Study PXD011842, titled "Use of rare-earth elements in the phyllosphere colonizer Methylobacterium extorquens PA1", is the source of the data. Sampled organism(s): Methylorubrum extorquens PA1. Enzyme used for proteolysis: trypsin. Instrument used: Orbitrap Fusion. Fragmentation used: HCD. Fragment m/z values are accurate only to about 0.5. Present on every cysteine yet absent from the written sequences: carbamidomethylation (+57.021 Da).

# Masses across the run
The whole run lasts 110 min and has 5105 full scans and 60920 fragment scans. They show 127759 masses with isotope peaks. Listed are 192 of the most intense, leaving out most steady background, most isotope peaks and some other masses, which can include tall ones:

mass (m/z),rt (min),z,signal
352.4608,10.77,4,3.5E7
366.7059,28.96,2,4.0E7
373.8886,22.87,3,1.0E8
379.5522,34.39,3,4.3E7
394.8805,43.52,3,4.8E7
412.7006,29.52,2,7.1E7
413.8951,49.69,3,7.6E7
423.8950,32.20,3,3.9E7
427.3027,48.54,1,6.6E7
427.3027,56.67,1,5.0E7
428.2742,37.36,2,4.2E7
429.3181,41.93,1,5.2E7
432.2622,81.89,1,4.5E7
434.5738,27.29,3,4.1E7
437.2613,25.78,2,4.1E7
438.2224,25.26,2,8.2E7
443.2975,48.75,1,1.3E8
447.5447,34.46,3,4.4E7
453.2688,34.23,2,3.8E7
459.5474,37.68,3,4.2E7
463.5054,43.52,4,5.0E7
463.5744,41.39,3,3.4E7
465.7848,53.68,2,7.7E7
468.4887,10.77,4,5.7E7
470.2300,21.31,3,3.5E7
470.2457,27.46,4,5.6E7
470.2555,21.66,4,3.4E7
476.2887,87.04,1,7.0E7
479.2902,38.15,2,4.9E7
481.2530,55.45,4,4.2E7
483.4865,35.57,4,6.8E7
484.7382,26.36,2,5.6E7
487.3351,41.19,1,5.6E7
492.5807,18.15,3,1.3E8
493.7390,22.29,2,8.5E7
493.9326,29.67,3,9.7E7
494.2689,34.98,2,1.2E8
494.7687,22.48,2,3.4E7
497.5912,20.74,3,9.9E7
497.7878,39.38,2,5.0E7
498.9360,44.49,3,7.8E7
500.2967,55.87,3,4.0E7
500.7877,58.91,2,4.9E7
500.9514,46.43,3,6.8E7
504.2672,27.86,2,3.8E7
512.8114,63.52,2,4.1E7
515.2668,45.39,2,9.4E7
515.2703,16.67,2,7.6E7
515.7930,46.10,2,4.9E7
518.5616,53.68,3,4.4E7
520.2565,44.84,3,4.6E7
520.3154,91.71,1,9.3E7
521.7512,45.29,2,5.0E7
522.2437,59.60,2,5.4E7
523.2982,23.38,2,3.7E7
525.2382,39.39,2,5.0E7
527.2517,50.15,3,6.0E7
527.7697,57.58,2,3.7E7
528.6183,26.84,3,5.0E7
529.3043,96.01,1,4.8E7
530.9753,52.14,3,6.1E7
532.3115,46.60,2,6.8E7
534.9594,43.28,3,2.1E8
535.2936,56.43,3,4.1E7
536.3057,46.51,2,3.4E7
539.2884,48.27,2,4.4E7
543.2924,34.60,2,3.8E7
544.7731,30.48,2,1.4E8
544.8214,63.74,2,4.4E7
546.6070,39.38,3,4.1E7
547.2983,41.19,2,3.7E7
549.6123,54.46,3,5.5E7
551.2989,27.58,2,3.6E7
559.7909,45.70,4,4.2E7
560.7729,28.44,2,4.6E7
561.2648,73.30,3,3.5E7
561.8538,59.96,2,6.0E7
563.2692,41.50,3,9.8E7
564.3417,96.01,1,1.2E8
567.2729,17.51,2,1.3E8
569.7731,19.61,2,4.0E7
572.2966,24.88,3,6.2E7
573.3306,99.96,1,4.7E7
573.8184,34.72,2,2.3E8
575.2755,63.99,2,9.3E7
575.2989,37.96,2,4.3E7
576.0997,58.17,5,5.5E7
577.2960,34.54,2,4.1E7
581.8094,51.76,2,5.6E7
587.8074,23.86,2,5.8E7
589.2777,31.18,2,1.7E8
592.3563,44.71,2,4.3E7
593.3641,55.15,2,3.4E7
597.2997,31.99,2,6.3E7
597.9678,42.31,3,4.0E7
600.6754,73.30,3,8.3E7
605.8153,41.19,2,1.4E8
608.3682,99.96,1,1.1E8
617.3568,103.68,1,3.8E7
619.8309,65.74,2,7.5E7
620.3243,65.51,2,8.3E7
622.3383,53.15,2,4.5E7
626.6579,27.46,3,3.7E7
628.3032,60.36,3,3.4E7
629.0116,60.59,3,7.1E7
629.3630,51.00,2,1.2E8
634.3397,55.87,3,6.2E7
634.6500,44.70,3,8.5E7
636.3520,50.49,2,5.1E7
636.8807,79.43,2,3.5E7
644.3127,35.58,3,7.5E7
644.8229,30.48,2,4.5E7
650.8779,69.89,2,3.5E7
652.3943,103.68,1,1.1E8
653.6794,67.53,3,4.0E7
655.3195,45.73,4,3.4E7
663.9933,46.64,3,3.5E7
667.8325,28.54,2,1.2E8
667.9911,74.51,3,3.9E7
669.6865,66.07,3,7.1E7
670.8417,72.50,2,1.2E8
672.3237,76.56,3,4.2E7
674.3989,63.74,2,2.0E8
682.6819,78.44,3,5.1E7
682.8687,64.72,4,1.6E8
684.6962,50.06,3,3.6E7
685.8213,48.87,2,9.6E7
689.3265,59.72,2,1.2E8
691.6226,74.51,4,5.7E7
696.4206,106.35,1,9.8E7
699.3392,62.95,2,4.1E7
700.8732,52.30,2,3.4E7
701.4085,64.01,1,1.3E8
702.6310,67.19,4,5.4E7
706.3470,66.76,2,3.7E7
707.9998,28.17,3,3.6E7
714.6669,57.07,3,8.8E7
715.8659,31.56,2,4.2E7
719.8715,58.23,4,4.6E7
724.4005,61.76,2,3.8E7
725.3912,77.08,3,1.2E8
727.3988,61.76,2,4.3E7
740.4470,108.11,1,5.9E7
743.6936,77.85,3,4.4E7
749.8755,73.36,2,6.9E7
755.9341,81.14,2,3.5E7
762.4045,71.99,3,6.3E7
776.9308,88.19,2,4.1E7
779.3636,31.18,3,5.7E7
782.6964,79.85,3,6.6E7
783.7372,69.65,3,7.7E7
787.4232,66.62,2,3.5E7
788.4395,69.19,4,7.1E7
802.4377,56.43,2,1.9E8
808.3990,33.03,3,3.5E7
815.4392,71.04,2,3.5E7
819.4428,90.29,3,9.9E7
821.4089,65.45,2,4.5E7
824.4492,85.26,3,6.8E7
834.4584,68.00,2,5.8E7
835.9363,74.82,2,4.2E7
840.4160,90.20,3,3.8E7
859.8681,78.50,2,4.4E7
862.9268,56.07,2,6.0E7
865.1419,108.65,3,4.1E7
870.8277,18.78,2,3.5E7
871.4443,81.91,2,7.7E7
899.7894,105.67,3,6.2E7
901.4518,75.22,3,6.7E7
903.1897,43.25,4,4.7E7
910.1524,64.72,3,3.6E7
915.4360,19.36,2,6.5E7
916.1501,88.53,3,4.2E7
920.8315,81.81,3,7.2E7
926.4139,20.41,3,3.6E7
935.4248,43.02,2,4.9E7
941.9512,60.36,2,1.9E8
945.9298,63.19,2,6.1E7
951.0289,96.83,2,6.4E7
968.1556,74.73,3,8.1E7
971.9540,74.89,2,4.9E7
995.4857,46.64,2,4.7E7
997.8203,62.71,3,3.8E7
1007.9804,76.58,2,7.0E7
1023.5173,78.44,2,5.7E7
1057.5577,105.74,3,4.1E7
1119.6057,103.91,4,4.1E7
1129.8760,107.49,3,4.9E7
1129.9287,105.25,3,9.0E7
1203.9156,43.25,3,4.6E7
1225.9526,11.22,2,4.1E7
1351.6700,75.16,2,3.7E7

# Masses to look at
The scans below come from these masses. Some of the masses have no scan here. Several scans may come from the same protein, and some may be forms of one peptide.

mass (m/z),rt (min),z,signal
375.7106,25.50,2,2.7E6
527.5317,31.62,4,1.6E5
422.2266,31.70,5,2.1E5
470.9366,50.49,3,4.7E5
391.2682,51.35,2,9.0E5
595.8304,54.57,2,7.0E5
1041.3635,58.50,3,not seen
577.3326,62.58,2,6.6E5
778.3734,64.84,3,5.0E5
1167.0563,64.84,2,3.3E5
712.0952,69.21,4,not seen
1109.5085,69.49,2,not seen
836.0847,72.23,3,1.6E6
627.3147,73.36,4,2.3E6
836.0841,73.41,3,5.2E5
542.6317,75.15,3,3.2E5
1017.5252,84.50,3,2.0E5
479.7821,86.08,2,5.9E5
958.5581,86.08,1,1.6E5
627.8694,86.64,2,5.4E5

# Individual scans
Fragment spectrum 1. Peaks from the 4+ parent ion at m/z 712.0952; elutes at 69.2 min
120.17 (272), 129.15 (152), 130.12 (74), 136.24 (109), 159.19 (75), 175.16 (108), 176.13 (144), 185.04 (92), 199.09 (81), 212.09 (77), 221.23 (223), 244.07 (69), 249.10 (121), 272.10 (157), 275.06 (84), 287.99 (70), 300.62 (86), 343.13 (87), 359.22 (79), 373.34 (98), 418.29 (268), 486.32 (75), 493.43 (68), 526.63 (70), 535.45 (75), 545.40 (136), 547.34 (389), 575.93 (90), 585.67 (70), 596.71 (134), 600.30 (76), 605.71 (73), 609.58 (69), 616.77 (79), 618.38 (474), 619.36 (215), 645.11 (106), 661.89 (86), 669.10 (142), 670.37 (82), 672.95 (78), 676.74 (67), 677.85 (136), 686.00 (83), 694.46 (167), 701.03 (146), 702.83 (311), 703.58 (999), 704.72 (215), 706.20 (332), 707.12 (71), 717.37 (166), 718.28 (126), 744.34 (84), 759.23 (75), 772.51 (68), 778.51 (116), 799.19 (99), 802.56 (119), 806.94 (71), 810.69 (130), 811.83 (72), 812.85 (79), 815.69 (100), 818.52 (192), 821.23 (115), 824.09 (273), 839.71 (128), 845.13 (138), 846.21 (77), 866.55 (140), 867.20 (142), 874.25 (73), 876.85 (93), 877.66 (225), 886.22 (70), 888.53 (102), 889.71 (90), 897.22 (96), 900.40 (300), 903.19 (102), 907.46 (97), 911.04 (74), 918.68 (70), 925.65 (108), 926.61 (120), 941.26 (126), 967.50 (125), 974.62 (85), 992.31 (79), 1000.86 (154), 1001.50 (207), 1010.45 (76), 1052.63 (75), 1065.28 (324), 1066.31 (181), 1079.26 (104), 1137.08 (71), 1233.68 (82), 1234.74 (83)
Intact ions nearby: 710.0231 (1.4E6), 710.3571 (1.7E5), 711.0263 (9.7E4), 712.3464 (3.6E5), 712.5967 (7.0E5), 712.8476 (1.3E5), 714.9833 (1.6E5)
Explained peaks: 618.38 -> y6, 547.34 -> y5, 1065.28 -> b20^2+, 900.40 -> y26^3+, 824.09 -> y23^3+, 120.17 -> immonium F, 418.29 -> y4, 221.23 -> a2, 619.36 -> y6 iso1, 717.37 -> y7, 1000.86 -> b19^2+, 249.10 -> b2, 175.16 -> y1, 974.62 -> y9, 1233.68 -> y12, 670.37 -> b7-H2O, 600.30 -> y6-H2O, 159.19 -> y3^2+, 1137.08 -> y21^2+
Putative peptide: FTGAPVDHADGFIHFSTAEQVAETAAR
Certainty: confident
Other possibilities: n/a

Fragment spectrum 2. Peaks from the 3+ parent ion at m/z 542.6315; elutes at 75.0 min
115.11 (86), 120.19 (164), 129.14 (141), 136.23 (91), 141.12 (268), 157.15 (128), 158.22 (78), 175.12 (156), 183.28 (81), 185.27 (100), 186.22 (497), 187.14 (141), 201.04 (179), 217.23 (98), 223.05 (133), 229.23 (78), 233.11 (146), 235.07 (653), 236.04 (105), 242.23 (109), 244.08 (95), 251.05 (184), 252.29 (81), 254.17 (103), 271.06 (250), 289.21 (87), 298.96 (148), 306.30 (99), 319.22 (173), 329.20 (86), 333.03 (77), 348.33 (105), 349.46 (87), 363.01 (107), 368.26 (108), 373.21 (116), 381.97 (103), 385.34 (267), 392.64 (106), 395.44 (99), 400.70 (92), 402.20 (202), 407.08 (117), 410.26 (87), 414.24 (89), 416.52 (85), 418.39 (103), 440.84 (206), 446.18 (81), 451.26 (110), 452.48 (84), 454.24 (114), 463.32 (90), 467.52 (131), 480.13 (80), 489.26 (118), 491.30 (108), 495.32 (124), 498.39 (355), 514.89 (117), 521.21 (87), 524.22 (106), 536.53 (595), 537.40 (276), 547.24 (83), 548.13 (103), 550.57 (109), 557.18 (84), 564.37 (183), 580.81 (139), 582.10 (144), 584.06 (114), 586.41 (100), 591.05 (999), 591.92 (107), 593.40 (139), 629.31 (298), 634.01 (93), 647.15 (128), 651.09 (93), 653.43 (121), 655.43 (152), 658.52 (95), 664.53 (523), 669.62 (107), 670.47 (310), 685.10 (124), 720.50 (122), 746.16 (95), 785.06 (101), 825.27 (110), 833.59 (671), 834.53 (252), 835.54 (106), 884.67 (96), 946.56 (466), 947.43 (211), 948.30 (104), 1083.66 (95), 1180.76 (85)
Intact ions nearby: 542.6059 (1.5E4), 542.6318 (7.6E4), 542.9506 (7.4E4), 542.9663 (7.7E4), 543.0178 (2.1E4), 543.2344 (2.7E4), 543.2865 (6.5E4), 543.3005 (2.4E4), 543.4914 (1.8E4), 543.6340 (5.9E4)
Explained peaks: 591.05 -> y10^2+, 833.59 -> y7, 536.53 -> precursor-H2O^3+, 664.53 -> y11^2+, 186.22 -> b3, 946.56 -> y8, 498.39 -> y4, 670.47 -> y6, 385.34 -> y3, 834.53 -> y7 iso1, 947.43 -> y8 iso1, 120.19 -> immonium F, 175.12 -> y1, 157.15 -> y1-H2O, 653.43 -> y6-NH3, 368.26 -> y3-NH3, 785.06 -> y14^2+, 1083.66 -> y9, 136.23 -> immonium Y, 115.11 -> b2, 1180.76 -> y10
Putative peptide: GGALFPHLYGDLPLR
Certainty: confident
Other possibilities: n/a

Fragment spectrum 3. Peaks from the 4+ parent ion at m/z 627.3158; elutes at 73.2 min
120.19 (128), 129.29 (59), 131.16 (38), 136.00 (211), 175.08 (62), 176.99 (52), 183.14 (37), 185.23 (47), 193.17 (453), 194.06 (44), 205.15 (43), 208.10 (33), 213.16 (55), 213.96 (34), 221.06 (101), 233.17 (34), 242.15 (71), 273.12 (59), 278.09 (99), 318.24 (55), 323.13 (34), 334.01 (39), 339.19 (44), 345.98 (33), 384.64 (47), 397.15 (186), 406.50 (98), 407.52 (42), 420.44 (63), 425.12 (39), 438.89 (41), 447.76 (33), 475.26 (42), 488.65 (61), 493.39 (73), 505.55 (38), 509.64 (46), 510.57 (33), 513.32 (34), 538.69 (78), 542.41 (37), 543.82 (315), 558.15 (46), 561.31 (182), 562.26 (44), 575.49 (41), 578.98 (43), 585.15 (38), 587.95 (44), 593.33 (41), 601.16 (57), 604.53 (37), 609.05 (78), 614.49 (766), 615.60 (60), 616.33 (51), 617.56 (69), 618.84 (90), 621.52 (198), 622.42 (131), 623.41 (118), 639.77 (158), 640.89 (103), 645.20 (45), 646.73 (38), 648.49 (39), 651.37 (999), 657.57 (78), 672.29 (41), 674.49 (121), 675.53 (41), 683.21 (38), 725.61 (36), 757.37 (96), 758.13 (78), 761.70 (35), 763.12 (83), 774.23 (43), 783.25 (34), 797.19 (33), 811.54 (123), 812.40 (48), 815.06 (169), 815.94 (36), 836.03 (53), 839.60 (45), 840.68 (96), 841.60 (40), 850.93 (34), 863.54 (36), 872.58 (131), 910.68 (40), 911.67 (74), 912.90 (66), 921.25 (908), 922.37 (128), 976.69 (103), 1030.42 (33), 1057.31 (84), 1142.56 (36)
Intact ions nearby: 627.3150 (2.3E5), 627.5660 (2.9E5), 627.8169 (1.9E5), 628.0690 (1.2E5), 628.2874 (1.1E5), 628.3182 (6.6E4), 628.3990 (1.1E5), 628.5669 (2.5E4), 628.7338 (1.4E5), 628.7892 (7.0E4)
Explained peaks: 921.25 -> y17^2+, 614.49 -> y17^3+, 193.17 -> a2, 543.82 -> y15^3+, 136.00 -> immonium Y, 397.15 -> a4, 561.31 -> y5, 815.06 -> y15^2+, 872.58 -> y16^2+, 120.19 -> immonium F, 811.54 -> y7, 674.49 -> y6, 221.06 -> b2, 278.09 -> b3, 406.50 -> y7^2+, 757.37 -> y14^2+, 763.12 -> y21^3+, 175.08 -> y1, 812.40 -> y7 iso1, 562.26 -> y5 iso1, 675.53 -> y6 iso1, 425.12 -> b4
Putative peptide: GYGFIQPDDGGKDVFVHISAVER
Certainty: confident
Other possibilities: n/a

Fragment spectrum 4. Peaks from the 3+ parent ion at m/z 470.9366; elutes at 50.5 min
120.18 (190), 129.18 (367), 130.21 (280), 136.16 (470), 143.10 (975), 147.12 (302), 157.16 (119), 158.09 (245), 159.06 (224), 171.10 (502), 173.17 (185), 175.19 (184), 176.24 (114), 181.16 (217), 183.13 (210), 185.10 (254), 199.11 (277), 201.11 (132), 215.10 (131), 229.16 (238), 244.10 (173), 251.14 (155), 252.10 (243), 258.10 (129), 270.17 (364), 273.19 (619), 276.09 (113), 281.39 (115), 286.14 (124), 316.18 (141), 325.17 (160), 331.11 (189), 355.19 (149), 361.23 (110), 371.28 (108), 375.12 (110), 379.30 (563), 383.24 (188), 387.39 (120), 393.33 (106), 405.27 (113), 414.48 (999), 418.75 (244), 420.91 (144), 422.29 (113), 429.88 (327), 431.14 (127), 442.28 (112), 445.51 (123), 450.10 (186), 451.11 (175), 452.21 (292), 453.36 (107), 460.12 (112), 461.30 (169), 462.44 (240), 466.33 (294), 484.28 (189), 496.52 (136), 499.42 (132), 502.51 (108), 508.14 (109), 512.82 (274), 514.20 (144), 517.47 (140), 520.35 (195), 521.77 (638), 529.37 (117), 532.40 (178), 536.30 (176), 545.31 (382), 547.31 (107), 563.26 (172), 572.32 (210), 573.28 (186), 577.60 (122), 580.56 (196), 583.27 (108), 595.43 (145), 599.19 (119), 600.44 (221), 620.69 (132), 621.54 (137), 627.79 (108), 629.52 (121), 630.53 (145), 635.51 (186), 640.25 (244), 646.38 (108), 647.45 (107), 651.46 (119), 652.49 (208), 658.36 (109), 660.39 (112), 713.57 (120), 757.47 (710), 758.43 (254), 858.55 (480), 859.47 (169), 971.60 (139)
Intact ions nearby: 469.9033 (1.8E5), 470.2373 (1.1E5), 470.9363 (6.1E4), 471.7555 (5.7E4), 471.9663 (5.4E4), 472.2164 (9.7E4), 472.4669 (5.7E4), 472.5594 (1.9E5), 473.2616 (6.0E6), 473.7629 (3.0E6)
Explained peaks: 414.48 -> y11^3+, 143.10 -> a2, 757.47 -> y6, 521.77 -> y9^2+, 273.19 -> y4^2+, 379.30 -> y6^2+, 171.10 -> b2, 858.55 -> y7, 545.31 -> y4, 129.18 -> y1-H2O, 429.88 -> y7^2+, 147.12 -> y1, 758.43 -> y6 iso1, 572.32 -> y10^2+, 859.47 -> y7 iso1, 971.60 -> y8, 422.29 -> b5-H2O, 276.09 -> y2, 660.39 -> y5
Putative peptide: GLPTALTPDLREK
Certainty: confident
Other possibilities: n/a

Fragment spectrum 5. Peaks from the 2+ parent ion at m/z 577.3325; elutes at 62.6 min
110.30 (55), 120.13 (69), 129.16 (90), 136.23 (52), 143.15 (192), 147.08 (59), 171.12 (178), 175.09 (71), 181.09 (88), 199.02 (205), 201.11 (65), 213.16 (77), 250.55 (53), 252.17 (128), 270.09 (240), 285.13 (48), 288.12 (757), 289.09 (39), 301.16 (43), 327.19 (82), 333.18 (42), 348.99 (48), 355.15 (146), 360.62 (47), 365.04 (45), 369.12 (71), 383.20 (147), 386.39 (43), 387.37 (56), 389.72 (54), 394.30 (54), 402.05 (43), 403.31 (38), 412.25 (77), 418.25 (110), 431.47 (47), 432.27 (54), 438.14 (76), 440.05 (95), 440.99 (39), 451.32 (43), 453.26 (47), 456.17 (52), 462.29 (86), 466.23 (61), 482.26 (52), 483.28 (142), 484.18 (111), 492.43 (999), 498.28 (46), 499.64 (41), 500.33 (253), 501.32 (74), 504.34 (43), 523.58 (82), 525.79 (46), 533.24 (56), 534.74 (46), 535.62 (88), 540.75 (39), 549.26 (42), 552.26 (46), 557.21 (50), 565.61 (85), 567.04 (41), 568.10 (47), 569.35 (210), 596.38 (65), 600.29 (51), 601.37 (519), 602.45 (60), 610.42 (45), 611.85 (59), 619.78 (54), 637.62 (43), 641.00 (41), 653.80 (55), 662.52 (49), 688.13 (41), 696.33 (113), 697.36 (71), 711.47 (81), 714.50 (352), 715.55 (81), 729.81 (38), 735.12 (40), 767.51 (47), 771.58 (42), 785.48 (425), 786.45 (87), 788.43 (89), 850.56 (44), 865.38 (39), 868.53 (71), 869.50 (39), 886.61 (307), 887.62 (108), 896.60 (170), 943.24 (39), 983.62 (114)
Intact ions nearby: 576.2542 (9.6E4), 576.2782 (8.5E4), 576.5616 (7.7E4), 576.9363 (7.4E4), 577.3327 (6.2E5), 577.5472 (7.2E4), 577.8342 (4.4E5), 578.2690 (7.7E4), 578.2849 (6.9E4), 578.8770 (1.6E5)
Against scan 4, the neutral mass is about 257.14 Da lighter. The peaks in common include scan 4's b2. Shifted by that mass: that scan's y4 to 288.12 (y2 here), y5 to 403.31 (y3 here), y6 to 500.33 (y4 here), y7 to 601.37 (y5 here), y8 to 714.50 (y6 here).
Explained peaks: 492.43 -> y9^2+, 288.12 -> y2, 601.37 -> y5, 785.48 -> y7, 714.50 -> y6, 886.61 -> y8, 500.33 -> y4, 143.15 -> a2, 171.12 -> b2, 483.28 -> y4-NH3 or y9-H2O^2+, 983.62 -> y9, 887.62 -> y8 iso1, 786.45 -> y7 iso1, 715.55 -> y6 iso1, 501.32 -> y4 iso1, 175.09 -> y1, 868.53 -> y8-H2O, 602.45 -> y5 iso1, 767.51 -> y7-H2O, 403.31 -> y3
Putative peptide: GLPTALTPDLR
Certainty: confident
Other possibilities: n/a

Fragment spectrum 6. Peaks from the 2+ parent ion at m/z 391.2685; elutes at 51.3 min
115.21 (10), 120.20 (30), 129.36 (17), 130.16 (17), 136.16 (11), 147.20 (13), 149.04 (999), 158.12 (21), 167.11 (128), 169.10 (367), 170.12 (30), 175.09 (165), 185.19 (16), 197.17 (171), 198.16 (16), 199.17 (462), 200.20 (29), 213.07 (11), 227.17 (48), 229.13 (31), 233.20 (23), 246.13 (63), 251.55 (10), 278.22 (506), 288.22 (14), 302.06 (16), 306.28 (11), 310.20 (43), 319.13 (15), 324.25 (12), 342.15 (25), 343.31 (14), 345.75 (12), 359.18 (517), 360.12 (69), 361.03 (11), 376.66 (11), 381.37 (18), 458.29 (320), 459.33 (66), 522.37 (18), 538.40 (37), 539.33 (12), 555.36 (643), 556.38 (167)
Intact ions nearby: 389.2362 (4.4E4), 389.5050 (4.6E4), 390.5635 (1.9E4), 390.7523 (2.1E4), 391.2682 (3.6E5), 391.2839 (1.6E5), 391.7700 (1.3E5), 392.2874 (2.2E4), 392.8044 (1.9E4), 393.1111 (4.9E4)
Explained peaks: 555.36 -> y5, 359.18 -> y3, 278.22 -> y5^2+, 199.17 -> a2, 458.29 -> y4, 556.38 -> y5 iso1, 175.09 -> y1, 360.12 -> y3 iso1, 459.33 -> y4 iso1, 246.13 -> y2, 227.17 -> b2, 538.40 -> y5-NH3, 229.13 -> y2-NH3, 342.15 -> y3-NH3, 158.12 -> y1-NH3, 539.33 -> y5-NH3 iso1
Putative peptide: LLPVLAR
Certainty: confident
Other possibilities: n/a

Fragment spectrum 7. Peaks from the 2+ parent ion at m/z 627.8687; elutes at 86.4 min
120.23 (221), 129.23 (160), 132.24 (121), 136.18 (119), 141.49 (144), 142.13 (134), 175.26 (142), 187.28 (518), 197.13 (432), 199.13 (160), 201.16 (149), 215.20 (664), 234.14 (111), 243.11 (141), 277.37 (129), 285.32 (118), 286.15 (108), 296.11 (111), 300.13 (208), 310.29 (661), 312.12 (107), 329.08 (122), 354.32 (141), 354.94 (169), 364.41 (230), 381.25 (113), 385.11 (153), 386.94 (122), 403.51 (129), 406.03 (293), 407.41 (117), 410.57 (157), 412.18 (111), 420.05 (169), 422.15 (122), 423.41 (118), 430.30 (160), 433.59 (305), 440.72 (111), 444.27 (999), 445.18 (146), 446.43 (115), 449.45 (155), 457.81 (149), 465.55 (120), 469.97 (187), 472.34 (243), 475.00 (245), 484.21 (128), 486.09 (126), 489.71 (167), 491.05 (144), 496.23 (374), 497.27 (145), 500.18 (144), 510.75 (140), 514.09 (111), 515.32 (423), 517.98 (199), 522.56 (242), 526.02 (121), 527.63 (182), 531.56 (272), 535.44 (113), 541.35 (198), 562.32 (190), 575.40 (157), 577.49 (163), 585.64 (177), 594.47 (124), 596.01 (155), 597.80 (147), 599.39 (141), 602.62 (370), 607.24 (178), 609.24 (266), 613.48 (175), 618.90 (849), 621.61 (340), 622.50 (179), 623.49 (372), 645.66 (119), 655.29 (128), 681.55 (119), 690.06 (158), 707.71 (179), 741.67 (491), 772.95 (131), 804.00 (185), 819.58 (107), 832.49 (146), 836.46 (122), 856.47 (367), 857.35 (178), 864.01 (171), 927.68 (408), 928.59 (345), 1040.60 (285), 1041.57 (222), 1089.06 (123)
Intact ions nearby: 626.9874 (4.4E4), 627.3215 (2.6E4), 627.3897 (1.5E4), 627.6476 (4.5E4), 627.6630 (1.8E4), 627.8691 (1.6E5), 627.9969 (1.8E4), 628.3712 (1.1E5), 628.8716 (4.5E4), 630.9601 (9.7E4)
Explained peaks: 444.27 -> y4, 618.90 -> precursor-H2O^2+, 215.20 -> b2, 310.29 -> b3-H2O, 187.28 -> a2, 741.67 -> y7, 197.13 -> b2-H2O, 515.32 -> y5, 927.68 -> y9, 496.23 -> b5-H2O, 856.47 -> y8, 1040.60 -> y10, 1041.57 -> y10 iso1, 857.35 -> y8 iso1, 445.18 -> y4 iso1, 381.25 -> b4-H2O
Putative peptide: LTLADLIAPAEK
Certainty: confident
Other possibilities: n/a

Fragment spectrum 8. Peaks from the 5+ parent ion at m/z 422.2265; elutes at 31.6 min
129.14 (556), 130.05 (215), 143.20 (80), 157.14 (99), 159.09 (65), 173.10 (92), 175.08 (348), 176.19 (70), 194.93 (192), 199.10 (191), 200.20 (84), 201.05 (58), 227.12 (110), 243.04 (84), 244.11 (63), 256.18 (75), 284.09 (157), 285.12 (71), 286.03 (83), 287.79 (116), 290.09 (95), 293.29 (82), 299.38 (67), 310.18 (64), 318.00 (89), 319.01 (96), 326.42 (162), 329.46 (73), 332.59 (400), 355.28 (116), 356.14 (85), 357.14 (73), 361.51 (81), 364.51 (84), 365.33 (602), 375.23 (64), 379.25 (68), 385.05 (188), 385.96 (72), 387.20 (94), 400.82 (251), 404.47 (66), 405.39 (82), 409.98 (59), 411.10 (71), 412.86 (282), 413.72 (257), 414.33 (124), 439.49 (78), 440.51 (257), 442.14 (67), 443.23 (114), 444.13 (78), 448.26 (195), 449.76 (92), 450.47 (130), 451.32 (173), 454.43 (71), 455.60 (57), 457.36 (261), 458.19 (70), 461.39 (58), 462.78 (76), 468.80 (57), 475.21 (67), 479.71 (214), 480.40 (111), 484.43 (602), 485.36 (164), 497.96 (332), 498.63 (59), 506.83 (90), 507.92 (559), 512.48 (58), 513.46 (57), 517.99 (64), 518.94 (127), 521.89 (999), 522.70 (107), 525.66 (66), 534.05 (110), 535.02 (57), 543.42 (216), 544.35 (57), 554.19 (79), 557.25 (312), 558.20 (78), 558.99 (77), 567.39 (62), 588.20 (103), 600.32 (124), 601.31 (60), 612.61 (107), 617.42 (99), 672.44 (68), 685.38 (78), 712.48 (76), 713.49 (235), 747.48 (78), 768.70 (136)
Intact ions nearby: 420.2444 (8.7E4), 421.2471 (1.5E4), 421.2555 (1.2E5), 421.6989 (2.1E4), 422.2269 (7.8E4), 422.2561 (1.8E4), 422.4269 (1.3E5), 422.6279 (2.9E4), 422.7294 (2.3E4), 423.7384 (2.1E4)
Explained peaks: 521.89 -> b8^2+, 365.33 -> b5^2+, 484.43 -> y4, 332.59 -> y9^3+, 175.08 -> y1, 497.96 -> y9^2+, 557.25 -> b9^2+, 457.36 -> b7^2+, 485.36 -> y4 iso1, 768.70 -> y7, 612.61 -> y5, 157.14 -> y1-H2O, 387.20 -> y3, 747.48 -> y14^2+
Putative peptide: WRDRDPSEAPEGVKPVIR
Certainty: confident
Other possibilities: n/a

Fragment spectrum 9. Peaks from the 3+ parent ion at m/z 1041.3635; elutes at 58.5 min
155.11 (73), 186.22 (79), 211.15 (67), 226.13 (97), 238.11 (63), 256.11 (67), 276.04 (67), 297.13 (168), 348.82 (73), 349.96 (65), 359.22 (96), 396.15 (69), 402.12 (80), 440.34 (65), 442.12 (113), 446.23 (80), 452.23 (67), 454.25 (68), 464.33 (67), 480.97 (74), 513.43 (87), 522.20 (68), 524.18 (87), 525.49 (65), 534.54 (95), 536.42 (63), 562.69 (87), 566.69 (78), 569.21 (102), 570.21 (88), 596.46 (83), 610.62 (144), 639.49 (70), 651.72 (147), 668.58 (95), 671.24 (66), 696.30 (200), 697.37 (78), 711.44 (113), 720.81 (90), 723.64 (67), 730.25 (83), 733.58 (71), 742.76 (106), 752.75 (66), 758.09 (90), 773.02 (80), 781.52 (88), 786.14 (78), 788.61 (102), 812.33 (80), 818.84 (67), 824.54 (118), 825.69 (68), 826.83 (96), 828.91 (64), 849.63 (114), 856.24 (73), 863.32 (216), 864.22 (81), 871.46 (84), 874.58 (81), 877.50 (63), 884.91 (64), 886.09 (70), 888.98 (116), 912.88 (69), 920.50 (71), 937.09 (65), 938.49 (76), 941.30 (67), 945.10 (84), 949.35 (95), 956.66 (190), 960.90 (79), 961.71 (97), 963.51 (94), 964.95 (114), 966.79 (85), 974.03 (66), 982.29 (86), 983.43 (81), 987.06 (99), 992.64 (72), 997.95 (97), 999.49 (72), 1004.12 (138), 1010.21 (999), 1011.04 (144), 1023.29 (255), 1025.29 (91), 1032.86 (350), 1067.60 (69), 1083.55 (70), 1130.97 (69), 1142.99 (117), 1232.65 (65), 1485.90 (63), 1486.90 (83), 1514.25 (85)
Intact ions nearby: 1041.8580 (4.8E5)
Explained peaks: none
Putative peptide: no peptide assigned

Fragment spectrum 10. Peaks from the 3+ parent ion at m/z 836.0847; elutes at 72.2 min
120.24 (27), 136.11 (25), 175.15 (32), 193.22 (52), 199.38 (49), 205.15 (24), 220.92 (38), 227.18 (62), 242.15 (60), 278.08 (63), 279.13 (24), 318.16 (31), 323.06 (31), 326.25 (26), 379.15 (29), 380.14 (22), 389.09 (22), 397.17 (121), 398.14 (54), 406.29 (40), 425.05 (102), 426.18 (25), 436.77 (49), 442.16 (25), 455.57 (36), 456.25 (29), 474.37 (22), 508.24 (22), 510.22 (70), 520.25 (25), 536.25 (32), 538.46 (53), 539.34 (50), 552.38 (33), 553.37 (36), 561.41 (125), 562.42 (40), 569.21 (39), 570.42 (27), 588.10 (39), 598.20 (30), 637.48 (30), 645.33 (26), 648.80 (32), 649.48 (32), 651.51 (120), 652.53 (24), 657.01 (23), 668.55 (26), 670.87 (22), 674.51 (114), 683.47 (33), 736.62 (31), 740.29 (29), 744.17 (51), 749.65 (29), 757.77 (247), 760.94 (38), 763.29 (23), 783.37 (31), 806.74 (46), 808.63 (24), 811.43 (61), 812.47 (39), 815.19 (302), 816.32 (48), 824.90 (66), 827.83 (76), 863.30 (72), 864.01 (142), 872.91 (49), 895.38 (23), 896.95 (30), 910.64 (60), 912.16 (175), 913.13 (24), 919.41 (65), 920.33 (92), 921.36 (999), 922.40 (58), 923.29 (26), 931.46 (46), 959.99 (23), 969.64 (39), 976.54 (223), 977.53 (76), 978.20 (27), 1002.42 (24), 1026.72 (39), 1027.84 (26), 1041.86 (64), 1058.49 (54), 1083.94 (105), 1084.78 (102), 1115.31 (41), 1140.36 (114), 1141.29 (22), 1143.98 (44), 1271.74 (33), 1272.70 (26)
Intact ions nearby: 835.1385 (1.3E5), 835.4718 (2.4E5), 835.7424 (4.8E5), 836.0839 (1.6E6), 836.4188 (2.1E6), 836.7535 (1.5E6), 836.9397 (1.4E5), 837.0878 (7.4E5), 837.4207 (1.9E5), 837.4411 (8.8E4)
The same neutral mass as scan 3, at another charge. The peaks in common include scan 3's b4, y1, y5, y6, y7, y14^2+, y15^2+ and y17^2+.
Explained peaks: 921.36 -> y17^2+, 815.19 -> y15^2+, 757.77 -> y14^2+, 912.16 -> y17-H2O^2+, 561.41 -> y5, 397.17 -> a4, 674.51 -> y6, 425.05 -> b4, 278.08 -> b3, 811.43 -> y7, 910.64 -> y8, 562.42 -> y5 iso1, 812.47 -> y7 iso1, 1271.74 -> y11, 175.15 -> y1, 1272.70 -> y11 iso1, 136.11 -> immonium Y, 426.18 -> b4 iso1, 763.29 -> b7, 474.37 -> y4
Putative peptide: GYGFIQPDDGGKDVFVHISAVER
Certainty: confident
Other possibilities: n/a

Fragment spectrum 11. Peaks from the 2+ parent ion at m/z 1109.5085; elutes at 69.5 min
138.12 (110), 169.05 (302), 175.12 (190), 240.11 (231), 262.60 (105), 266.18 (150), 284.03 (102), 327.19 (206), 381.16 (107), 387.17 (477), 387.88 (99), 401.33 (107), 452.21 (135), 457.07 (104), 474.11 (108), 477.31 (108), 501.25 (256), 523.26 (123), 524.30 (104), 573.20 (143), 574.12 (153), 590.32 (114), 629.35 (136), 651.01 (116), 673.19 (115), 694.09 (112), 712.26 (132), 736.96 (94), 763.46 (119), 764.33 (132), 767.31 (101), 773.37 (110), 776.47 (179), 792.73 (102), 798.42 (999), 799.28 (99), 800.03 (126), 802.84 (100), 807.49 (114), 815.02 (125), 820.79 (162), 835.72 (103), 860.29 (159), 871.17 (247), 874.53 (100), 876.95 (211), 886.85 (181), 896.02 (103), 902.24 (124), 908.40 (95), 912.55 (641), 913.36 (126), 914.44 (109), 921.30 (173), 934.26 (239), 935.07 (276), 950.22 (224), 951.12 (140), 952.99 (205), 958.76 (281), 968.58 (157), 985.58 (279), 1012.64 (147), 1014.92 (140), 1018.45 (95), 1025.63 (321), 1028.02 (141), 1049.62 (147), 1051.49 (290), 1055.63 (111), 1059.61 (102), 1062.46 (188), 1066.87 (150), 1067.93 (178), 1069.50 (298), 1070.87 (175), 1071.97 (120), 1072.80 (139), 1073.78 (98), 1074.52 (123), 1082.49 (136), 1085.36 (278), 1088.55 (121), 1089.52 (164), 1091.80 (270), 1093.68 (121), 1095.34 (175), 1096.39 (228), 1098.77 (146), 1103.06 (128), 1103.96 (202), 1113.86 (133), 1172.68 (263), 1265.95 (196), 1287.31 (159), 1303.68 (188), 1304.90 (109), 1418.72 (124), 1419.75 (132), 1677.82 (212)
Explained peaks: 798.42 -> y7, 912.55 -> y8, 387.17 -> y3, 1025.63 -> y9, 1172.68 -> y10, 1677.82 -> y15, 175.12 -> y1, 1303.68 -> y11, 573.20 -> y5, 452.21 -> b5-H2O, 1419.75 -> y12 iso1, 913.36 -> y8 iso1, 1418.72 -> y12, 523.26 -> b6-H2O, 381.16 -> b4-H2O, 799.28 -> y7 iso1
Putative peptide: ETAPAASTADMFLNPQGEPDR
Certainty: confident
Other possibilities: n/a

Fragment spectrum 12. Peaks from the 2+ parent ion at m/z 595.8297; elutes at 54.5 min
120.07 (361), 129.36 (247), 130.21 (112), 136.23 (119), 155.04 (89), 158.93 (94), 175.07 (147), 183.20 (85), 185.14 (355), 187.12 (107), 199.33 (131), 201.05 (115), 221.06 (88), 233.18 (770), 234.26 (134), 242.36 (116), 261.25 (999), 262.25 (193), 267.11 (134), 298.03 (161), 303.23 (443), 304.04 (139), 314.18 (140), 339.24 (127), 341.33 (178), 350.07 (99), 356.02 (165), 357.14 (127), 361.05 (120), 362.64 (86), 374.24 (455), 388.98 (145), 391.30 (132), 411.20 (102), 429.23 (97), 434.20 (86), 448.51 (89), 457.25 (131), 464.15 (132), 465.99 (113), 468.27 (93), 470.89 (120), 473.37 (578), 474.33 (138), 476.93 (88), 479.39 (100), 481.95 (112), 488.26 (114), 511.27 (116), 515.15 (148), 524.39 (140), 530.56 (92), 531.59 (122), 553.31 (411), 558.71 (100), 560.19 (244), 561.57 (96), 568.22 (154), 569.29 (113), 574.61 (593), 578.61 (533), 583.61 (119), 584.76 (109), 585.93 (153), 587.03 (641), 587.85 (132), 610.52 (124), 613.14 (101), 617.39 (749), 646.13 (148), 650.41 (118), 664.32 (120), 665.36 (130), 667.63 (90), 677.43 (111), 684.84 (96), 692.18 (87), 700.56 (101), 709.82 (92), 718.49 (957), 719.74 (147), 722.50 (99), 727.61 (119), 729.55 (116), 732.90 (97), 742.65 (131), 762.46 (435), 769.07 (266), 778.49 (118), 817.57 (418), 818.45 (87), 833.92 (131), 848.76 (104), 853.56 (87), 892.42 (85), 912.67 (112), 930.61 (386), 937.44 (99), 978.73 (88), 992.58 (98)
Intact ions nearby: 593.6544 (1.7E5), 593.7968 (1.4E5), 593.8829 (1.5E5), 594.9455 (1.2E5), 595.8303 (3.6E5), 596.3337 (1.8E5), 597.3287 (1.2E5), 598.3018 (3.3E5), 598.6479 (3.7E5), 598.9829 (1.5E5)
Explained peaks: 261.25 -> b2, 718.49 -> y8 or b7, 233.18 -> a2, 617.39 -> y7, 587.03 -> precursor-H2O^2+, 574.61 -> b5, 473.37 -> y5 or b4, 374.24 -> b3, 817.57 -> y9, 930.61 -> y10, 120.07 -> immonium F, 262.25 -> y2, 465.99 -> y10^2+, 818.45 -> y9 iso1
Putative peptide: LFLVTGSPGGSR
Certainty: confident
Other possibilities: n/a

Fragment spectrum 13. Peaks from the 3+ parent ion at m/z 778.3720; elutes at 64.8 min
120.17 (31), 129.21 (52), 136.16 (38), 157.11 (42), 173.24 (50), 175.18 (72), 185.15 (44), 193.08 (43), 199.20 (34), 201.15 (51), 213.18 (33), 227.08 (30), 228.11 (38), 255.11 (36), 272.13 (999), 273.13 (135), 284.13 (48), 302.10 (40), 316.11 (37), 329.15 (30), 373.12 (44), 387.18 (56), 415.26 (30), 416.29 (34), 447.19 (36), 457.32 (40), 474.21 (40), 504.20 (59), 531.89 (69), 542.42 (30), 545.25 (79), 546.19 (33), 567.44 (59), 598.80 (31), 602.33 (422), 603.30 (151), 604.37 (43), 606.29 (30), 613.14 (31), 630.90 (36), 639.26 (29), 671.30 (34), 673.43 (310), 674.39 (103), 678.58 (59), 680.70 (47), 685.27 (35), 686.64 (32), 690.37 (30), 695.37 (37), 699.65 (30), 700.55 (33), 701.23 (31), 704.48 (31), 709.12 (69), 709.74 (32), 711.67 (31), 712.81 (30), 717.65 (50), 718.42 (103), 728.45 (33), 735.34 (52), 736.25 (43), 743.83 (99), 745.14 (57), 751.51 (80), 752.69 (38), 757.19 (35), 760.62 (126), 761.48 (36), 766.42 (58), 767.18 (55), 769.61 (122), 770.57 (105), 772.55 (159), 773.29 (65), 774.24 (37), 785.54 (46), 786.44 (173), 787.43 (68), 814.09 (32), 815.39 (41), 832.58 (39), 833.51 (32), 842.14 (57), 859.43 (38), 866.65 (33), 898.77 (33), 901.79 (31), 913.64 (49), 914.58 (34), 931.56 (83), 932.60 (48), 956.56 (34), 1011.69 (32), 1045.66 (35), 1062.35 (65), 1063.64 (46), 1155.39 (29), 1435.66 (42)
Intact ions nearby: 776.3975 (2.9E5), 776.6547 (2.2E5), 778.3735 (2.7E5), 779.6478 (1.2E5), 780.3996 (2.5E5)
Explained peaks: 272.13 -> y2, 602.33 -> y6, 673.43 -> y7, 786.44 -> y8, 772.55 -> precursor-H2O^3+, 603.30 -> y6 iso1, 769.61 -> y8-NH3, 674.39 -> y7 iso1, 931.56 -> b11, 751.51 -> y15^2+, 545.25 -> y5, 175.18 -> y1, 787.43 -> y8 iso1, 387.18 -> y3, 129.21 -> a2, 932.60 -> b11 iso1, 815.39 -> b10-NH3, 474.21 -> y4, 228.11 -> b3, 416.29 -> b5, 956.56 -> y10, 546.19 -> y5 iso1, 329.15 -> b4
Putative peptide: VGATSGSANSVMAEDGLLAGASDPR
Certainty: confident
Other possibilities: n/a

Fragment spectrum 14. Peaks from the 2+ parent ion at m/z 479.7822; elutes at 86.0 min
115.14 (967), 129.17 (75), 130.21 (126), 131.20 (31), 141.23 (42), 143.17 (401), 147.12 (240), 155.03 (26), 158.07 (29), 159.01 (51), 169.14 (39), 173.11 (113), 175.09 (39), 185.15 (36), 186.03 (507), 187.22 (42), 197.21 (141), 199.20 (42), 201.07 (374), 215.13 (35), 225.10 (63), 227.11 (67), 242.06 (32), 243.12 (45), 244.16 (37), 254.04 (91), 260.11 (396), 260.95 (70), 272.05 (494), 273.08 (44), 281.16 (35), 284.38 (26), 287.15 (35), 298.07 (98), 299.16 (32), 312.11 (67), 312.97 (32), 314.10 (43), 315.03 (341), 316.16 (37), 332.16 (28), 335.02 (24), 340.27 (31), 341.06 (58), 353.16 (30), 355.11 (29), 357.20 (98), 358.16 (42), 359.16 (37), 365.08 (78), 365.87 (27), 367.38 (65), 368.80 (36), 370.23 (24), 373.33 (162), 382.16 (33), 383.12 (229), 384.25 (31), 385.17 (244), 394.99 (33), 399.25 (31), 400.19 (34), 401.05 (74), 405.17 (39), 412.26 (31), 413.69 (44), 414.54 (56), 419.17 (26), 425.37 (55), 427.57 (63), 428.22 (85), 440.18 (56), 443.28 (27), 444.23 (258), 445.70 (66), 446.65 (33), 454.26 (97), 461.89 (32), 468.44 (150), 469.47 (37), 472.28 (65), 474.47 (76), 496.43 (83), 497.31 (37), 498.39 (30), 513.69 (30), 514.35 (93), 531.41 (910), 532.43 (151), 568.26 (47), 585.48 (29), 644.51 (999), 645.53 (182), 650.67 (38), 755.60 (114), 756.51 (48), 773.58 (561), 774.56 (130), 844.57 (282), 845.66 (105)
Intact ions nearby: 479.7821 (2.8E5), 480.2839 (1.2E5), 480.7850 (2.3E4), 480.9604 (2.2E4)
Explained peaks: 644.51 -> y6, 531.41 -> y5, 260.11 -> y2, 201.07 -> b2, 315.03 -> b4, 444.23 -> y4, 147.12 -> y1, 645.53 -> y6 iso1, 373.33 -> y3, 532.43 -> y5 iso1, 173.11 -> a2, 514.35 -> y5-NH3, 428.22 -> b5, 568.26 -> b7-H2O, 287.15 -> a4
Putative peptide: EAGGISALLK
Certainty: confident
Other possibilities: n/a

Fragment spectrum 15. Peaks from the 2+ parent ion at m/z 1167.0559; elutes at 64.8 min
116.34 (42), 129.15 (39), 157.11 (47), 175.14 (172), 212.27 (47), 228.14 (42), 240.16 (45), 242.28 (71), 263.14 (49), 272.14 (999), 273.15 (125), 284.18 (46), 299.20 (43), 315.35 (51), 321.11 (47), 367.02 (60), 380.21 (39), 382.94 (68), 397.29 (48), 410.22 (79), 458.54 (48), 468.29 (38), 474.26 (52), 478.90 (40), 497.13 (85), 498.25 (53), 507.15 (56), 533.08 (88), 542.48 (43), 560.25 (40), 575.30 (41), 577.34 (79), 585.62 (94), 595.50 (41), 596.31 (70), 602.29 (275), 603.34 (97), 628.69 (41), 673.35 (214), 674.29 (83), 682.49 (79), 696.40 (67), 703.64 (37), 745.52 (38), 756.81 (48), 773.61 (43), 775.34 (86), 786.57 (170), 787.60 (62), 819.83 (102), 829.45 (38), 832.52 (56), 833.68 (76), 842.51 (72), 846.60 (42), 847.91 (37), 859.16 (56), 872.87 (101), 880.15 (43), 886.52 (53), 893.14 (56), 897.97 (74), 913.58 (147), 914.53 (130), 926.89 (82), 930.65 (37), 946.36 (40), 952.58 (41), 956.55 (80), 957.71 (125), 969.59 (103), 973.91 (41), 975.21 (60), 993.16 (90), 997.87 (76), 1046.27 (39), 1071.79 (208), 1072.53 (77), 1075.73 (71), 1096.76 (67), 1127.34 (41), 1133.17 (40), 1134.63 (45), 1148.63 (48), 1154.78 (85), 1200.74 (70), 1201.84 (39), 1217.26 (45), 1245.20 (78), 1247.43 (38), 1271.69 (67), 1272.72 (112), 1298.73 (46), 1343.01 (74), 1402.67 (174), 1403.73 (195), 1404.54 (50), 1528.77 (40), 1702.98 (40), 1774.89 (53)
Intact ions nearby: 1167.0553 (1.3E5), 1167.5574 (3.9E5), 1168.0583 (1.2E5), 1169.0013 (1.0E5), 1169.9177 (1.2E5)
The same neutral mass as scan 13, in a different charge state and at about the same time. The peaks in common include that scan's b3, y1, y2, y4, y6, y7, y8 and y10.
Explained peaks: 272.14 -> y2, 602.29 -> y6, 673.35 -> y7, 1402.67 -> y14, 175.14 -> y1, 786.57 -> y8, 913.58 -> b11-H2O, 674.29 -> y7 iso1, 956.55 -> y10, 1200.74 -> y12, 1271.69 -> y13, 787.60 -> y8 iso1, 832.52 -> b10, 474.26 -> y4, 228.14 -> b3, 560.25 -> b7, 1201.84 -> y12 iso1, 129.15 -> a2
Putative peptide: VGATSGSANSVMAEDGLLAGASDPR
Certainty: confident
Other possibilities: n/a

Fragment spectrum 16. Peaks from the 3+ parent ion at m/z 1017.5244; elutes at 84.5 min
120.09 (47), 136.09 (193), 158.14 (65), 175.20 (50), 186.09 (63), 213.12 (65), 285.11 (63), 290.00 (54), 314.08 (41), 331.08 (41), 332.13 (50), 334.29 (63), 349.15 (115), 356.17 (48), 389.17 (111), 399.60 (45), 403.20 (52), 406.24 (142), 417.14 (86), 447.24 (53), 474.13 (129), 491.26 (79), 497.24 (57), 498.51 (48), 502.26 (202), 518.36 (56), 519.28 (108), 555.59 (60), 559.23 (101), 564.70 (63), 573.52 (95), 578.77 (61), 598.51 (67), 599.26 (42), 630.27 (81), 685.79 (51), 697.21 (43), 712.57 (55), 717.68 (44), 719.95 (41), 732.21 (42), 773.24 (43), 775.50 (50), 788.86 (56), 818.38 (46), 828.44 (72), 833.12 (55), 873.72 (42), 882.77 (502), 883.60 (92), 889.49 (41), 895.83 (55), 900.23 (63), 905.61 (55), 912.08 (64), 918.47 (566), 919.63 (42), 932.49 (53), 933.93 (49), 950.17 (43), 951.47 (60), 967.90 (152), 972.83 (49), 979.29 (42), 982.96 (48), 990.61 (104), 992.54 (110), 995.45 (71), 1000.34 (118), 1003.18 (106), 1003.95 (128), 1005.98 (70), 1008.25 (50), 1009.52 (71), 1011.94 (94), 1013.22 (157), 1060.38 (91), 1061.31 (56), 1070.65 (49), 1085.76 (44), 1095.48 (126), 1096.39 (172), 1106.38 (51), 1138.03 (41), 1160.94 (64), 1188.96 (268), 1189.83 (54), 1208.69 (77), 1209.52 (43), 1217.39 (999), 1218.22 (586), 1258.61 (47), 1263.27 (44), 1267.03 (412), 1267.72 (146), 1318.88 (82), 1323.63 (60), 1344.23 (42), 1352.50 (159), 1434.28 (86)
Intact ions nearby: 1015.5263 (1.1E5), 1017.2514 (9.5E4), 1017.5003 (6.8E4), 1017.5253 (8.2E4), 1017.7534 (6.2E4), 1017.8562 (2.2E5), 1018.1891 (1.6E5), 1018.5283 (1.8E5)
Explained peaks: 1217.39 -> y24^2+, 918.47 -> y17^2+, 882.77 -> y16^2+ or y26^3+, 1267.03 -> y25^2+, 1188.96 -> y23^2+, 502.26 -> b5-NH3, 136.09 -> immonium Y, 967.90 -> y18^2+, 1267.72 -> y11-H2O, 406.24 -> b4, 1095.48 -> y21^2+, 349.15 -> b3, 389.17 -> b4-NH3, 519.28 -> b5, 1003.18 -> y19^2+, 1011.94 -> precursor-H2O^3+, 1060.38 -> y20^2+, 186.09 -> b2, 932.49 -> b10, 175.20 -> y1, 332.13 -> b3-NH3, 120.09 -> immonium F, 1085.76 -> y9
Putative peptide: NAYGLVGGEANAVAPGARPLSSMTPTFVFR
Certainty: confident
Other possibilities: n/a

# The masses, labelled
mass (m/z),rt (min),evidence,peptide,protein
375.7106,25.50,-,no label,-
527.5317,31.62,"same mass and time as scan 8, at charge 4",WRDRDPSEAPEGVKPVIR,gltX1
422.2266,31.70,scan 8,WRDRDPSEAPEGVKPVIR,gltX1
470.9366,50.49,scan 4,GLPTALTPDLREK,gltX1
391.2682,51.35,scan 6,LLPVLAR,Glutathione hydrolase proenzyme (A0A1S1P603)
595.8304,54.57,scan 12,LFLVTGSPGGSR,Glutathione hydrolase proenzyme (A0A1S1P603)
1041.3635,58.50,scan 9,no label,-
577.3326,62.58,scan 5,GLPTALTPDLR,gltX1
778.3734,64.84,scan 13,VGATSGSANSVMAEDGLLAGASDPR,Glutathione hydrolase proenzyme (A0A1S1P603)
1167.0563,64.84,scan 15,VGATSGSANSVMAEDGLLAGASDPR,Glutathione hydrolase proenzyme (A0A1S1P603)
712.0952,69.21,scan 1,FTGAPVDHADGFIHFSTAEQVAETAAR,Dihydroorotate dehydrogenase (A0A2N9ASU6)
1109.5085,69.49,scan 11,ETAPAASTADMFLNPQGEPDR,Glutathione hydrolase proenzyme (A0A1S1P603)
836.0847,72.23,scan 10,GYGFIQPDDGGKDVFVHISAVER,cspA
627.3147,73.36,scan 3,GYGFIQPDDGGKDVFVHISAVER,cspA
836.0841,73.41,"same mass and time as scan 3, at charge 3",GYGFIQPDDGGKDVFVHISAVER,cspA
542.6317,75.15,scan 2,GGALFPHLYGDLPLR,Dihydroorotate dehydrogenase (A0A2N9ASU6)
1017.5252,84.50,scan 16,NAYGLVGGEANAVAPGARPLSSMTPTFVFR,Glutathione hydrolase proenzyme (A0A1S1P603)
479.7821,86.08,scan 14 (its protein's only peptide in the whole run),EAGGISALLK,Major facilitator superfamily MFS_1 (A0A2N9APC5) (rests on one peptide)
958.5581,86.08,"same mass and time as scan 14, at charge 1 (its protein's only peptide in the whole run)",EAGGISALLK,Major facilitator superfamily MFS_1 (A0A2N9APC5) (rests on one peptide)
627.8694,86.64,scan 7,LTLADLIAPAEK,Glutathione hydrolase proenzyme (A0A1S1P603)

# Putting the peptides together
- Scans 1 and 2: 2 peptides of Dihydroorotate dehydrogenase (TK0001_3817, A0A2N9ASU6, Methylorubrum extorquens). These scans cover residues 22-48 and 77-91 of its 116 residues.
- Scans 4, 5 and 8: 3 peptides of Glutamate--tRNA ligase 1 (gltX1, A9W910, Methylorubrum extorquens). These scans cover residues 127-144 and 338-350 of its 474 residues.
- Scans 6, 7, 11, 12, 13, 15 and 16: 6 peptides of Glutathione hydrolase proenzyme (BK022_10410, A0A1S1P603, Methylorubrum extorquens). These scans cover residues 52-58, 143-163, 194-205, 471-500, 504-515 and 575-599 of its 608 residues.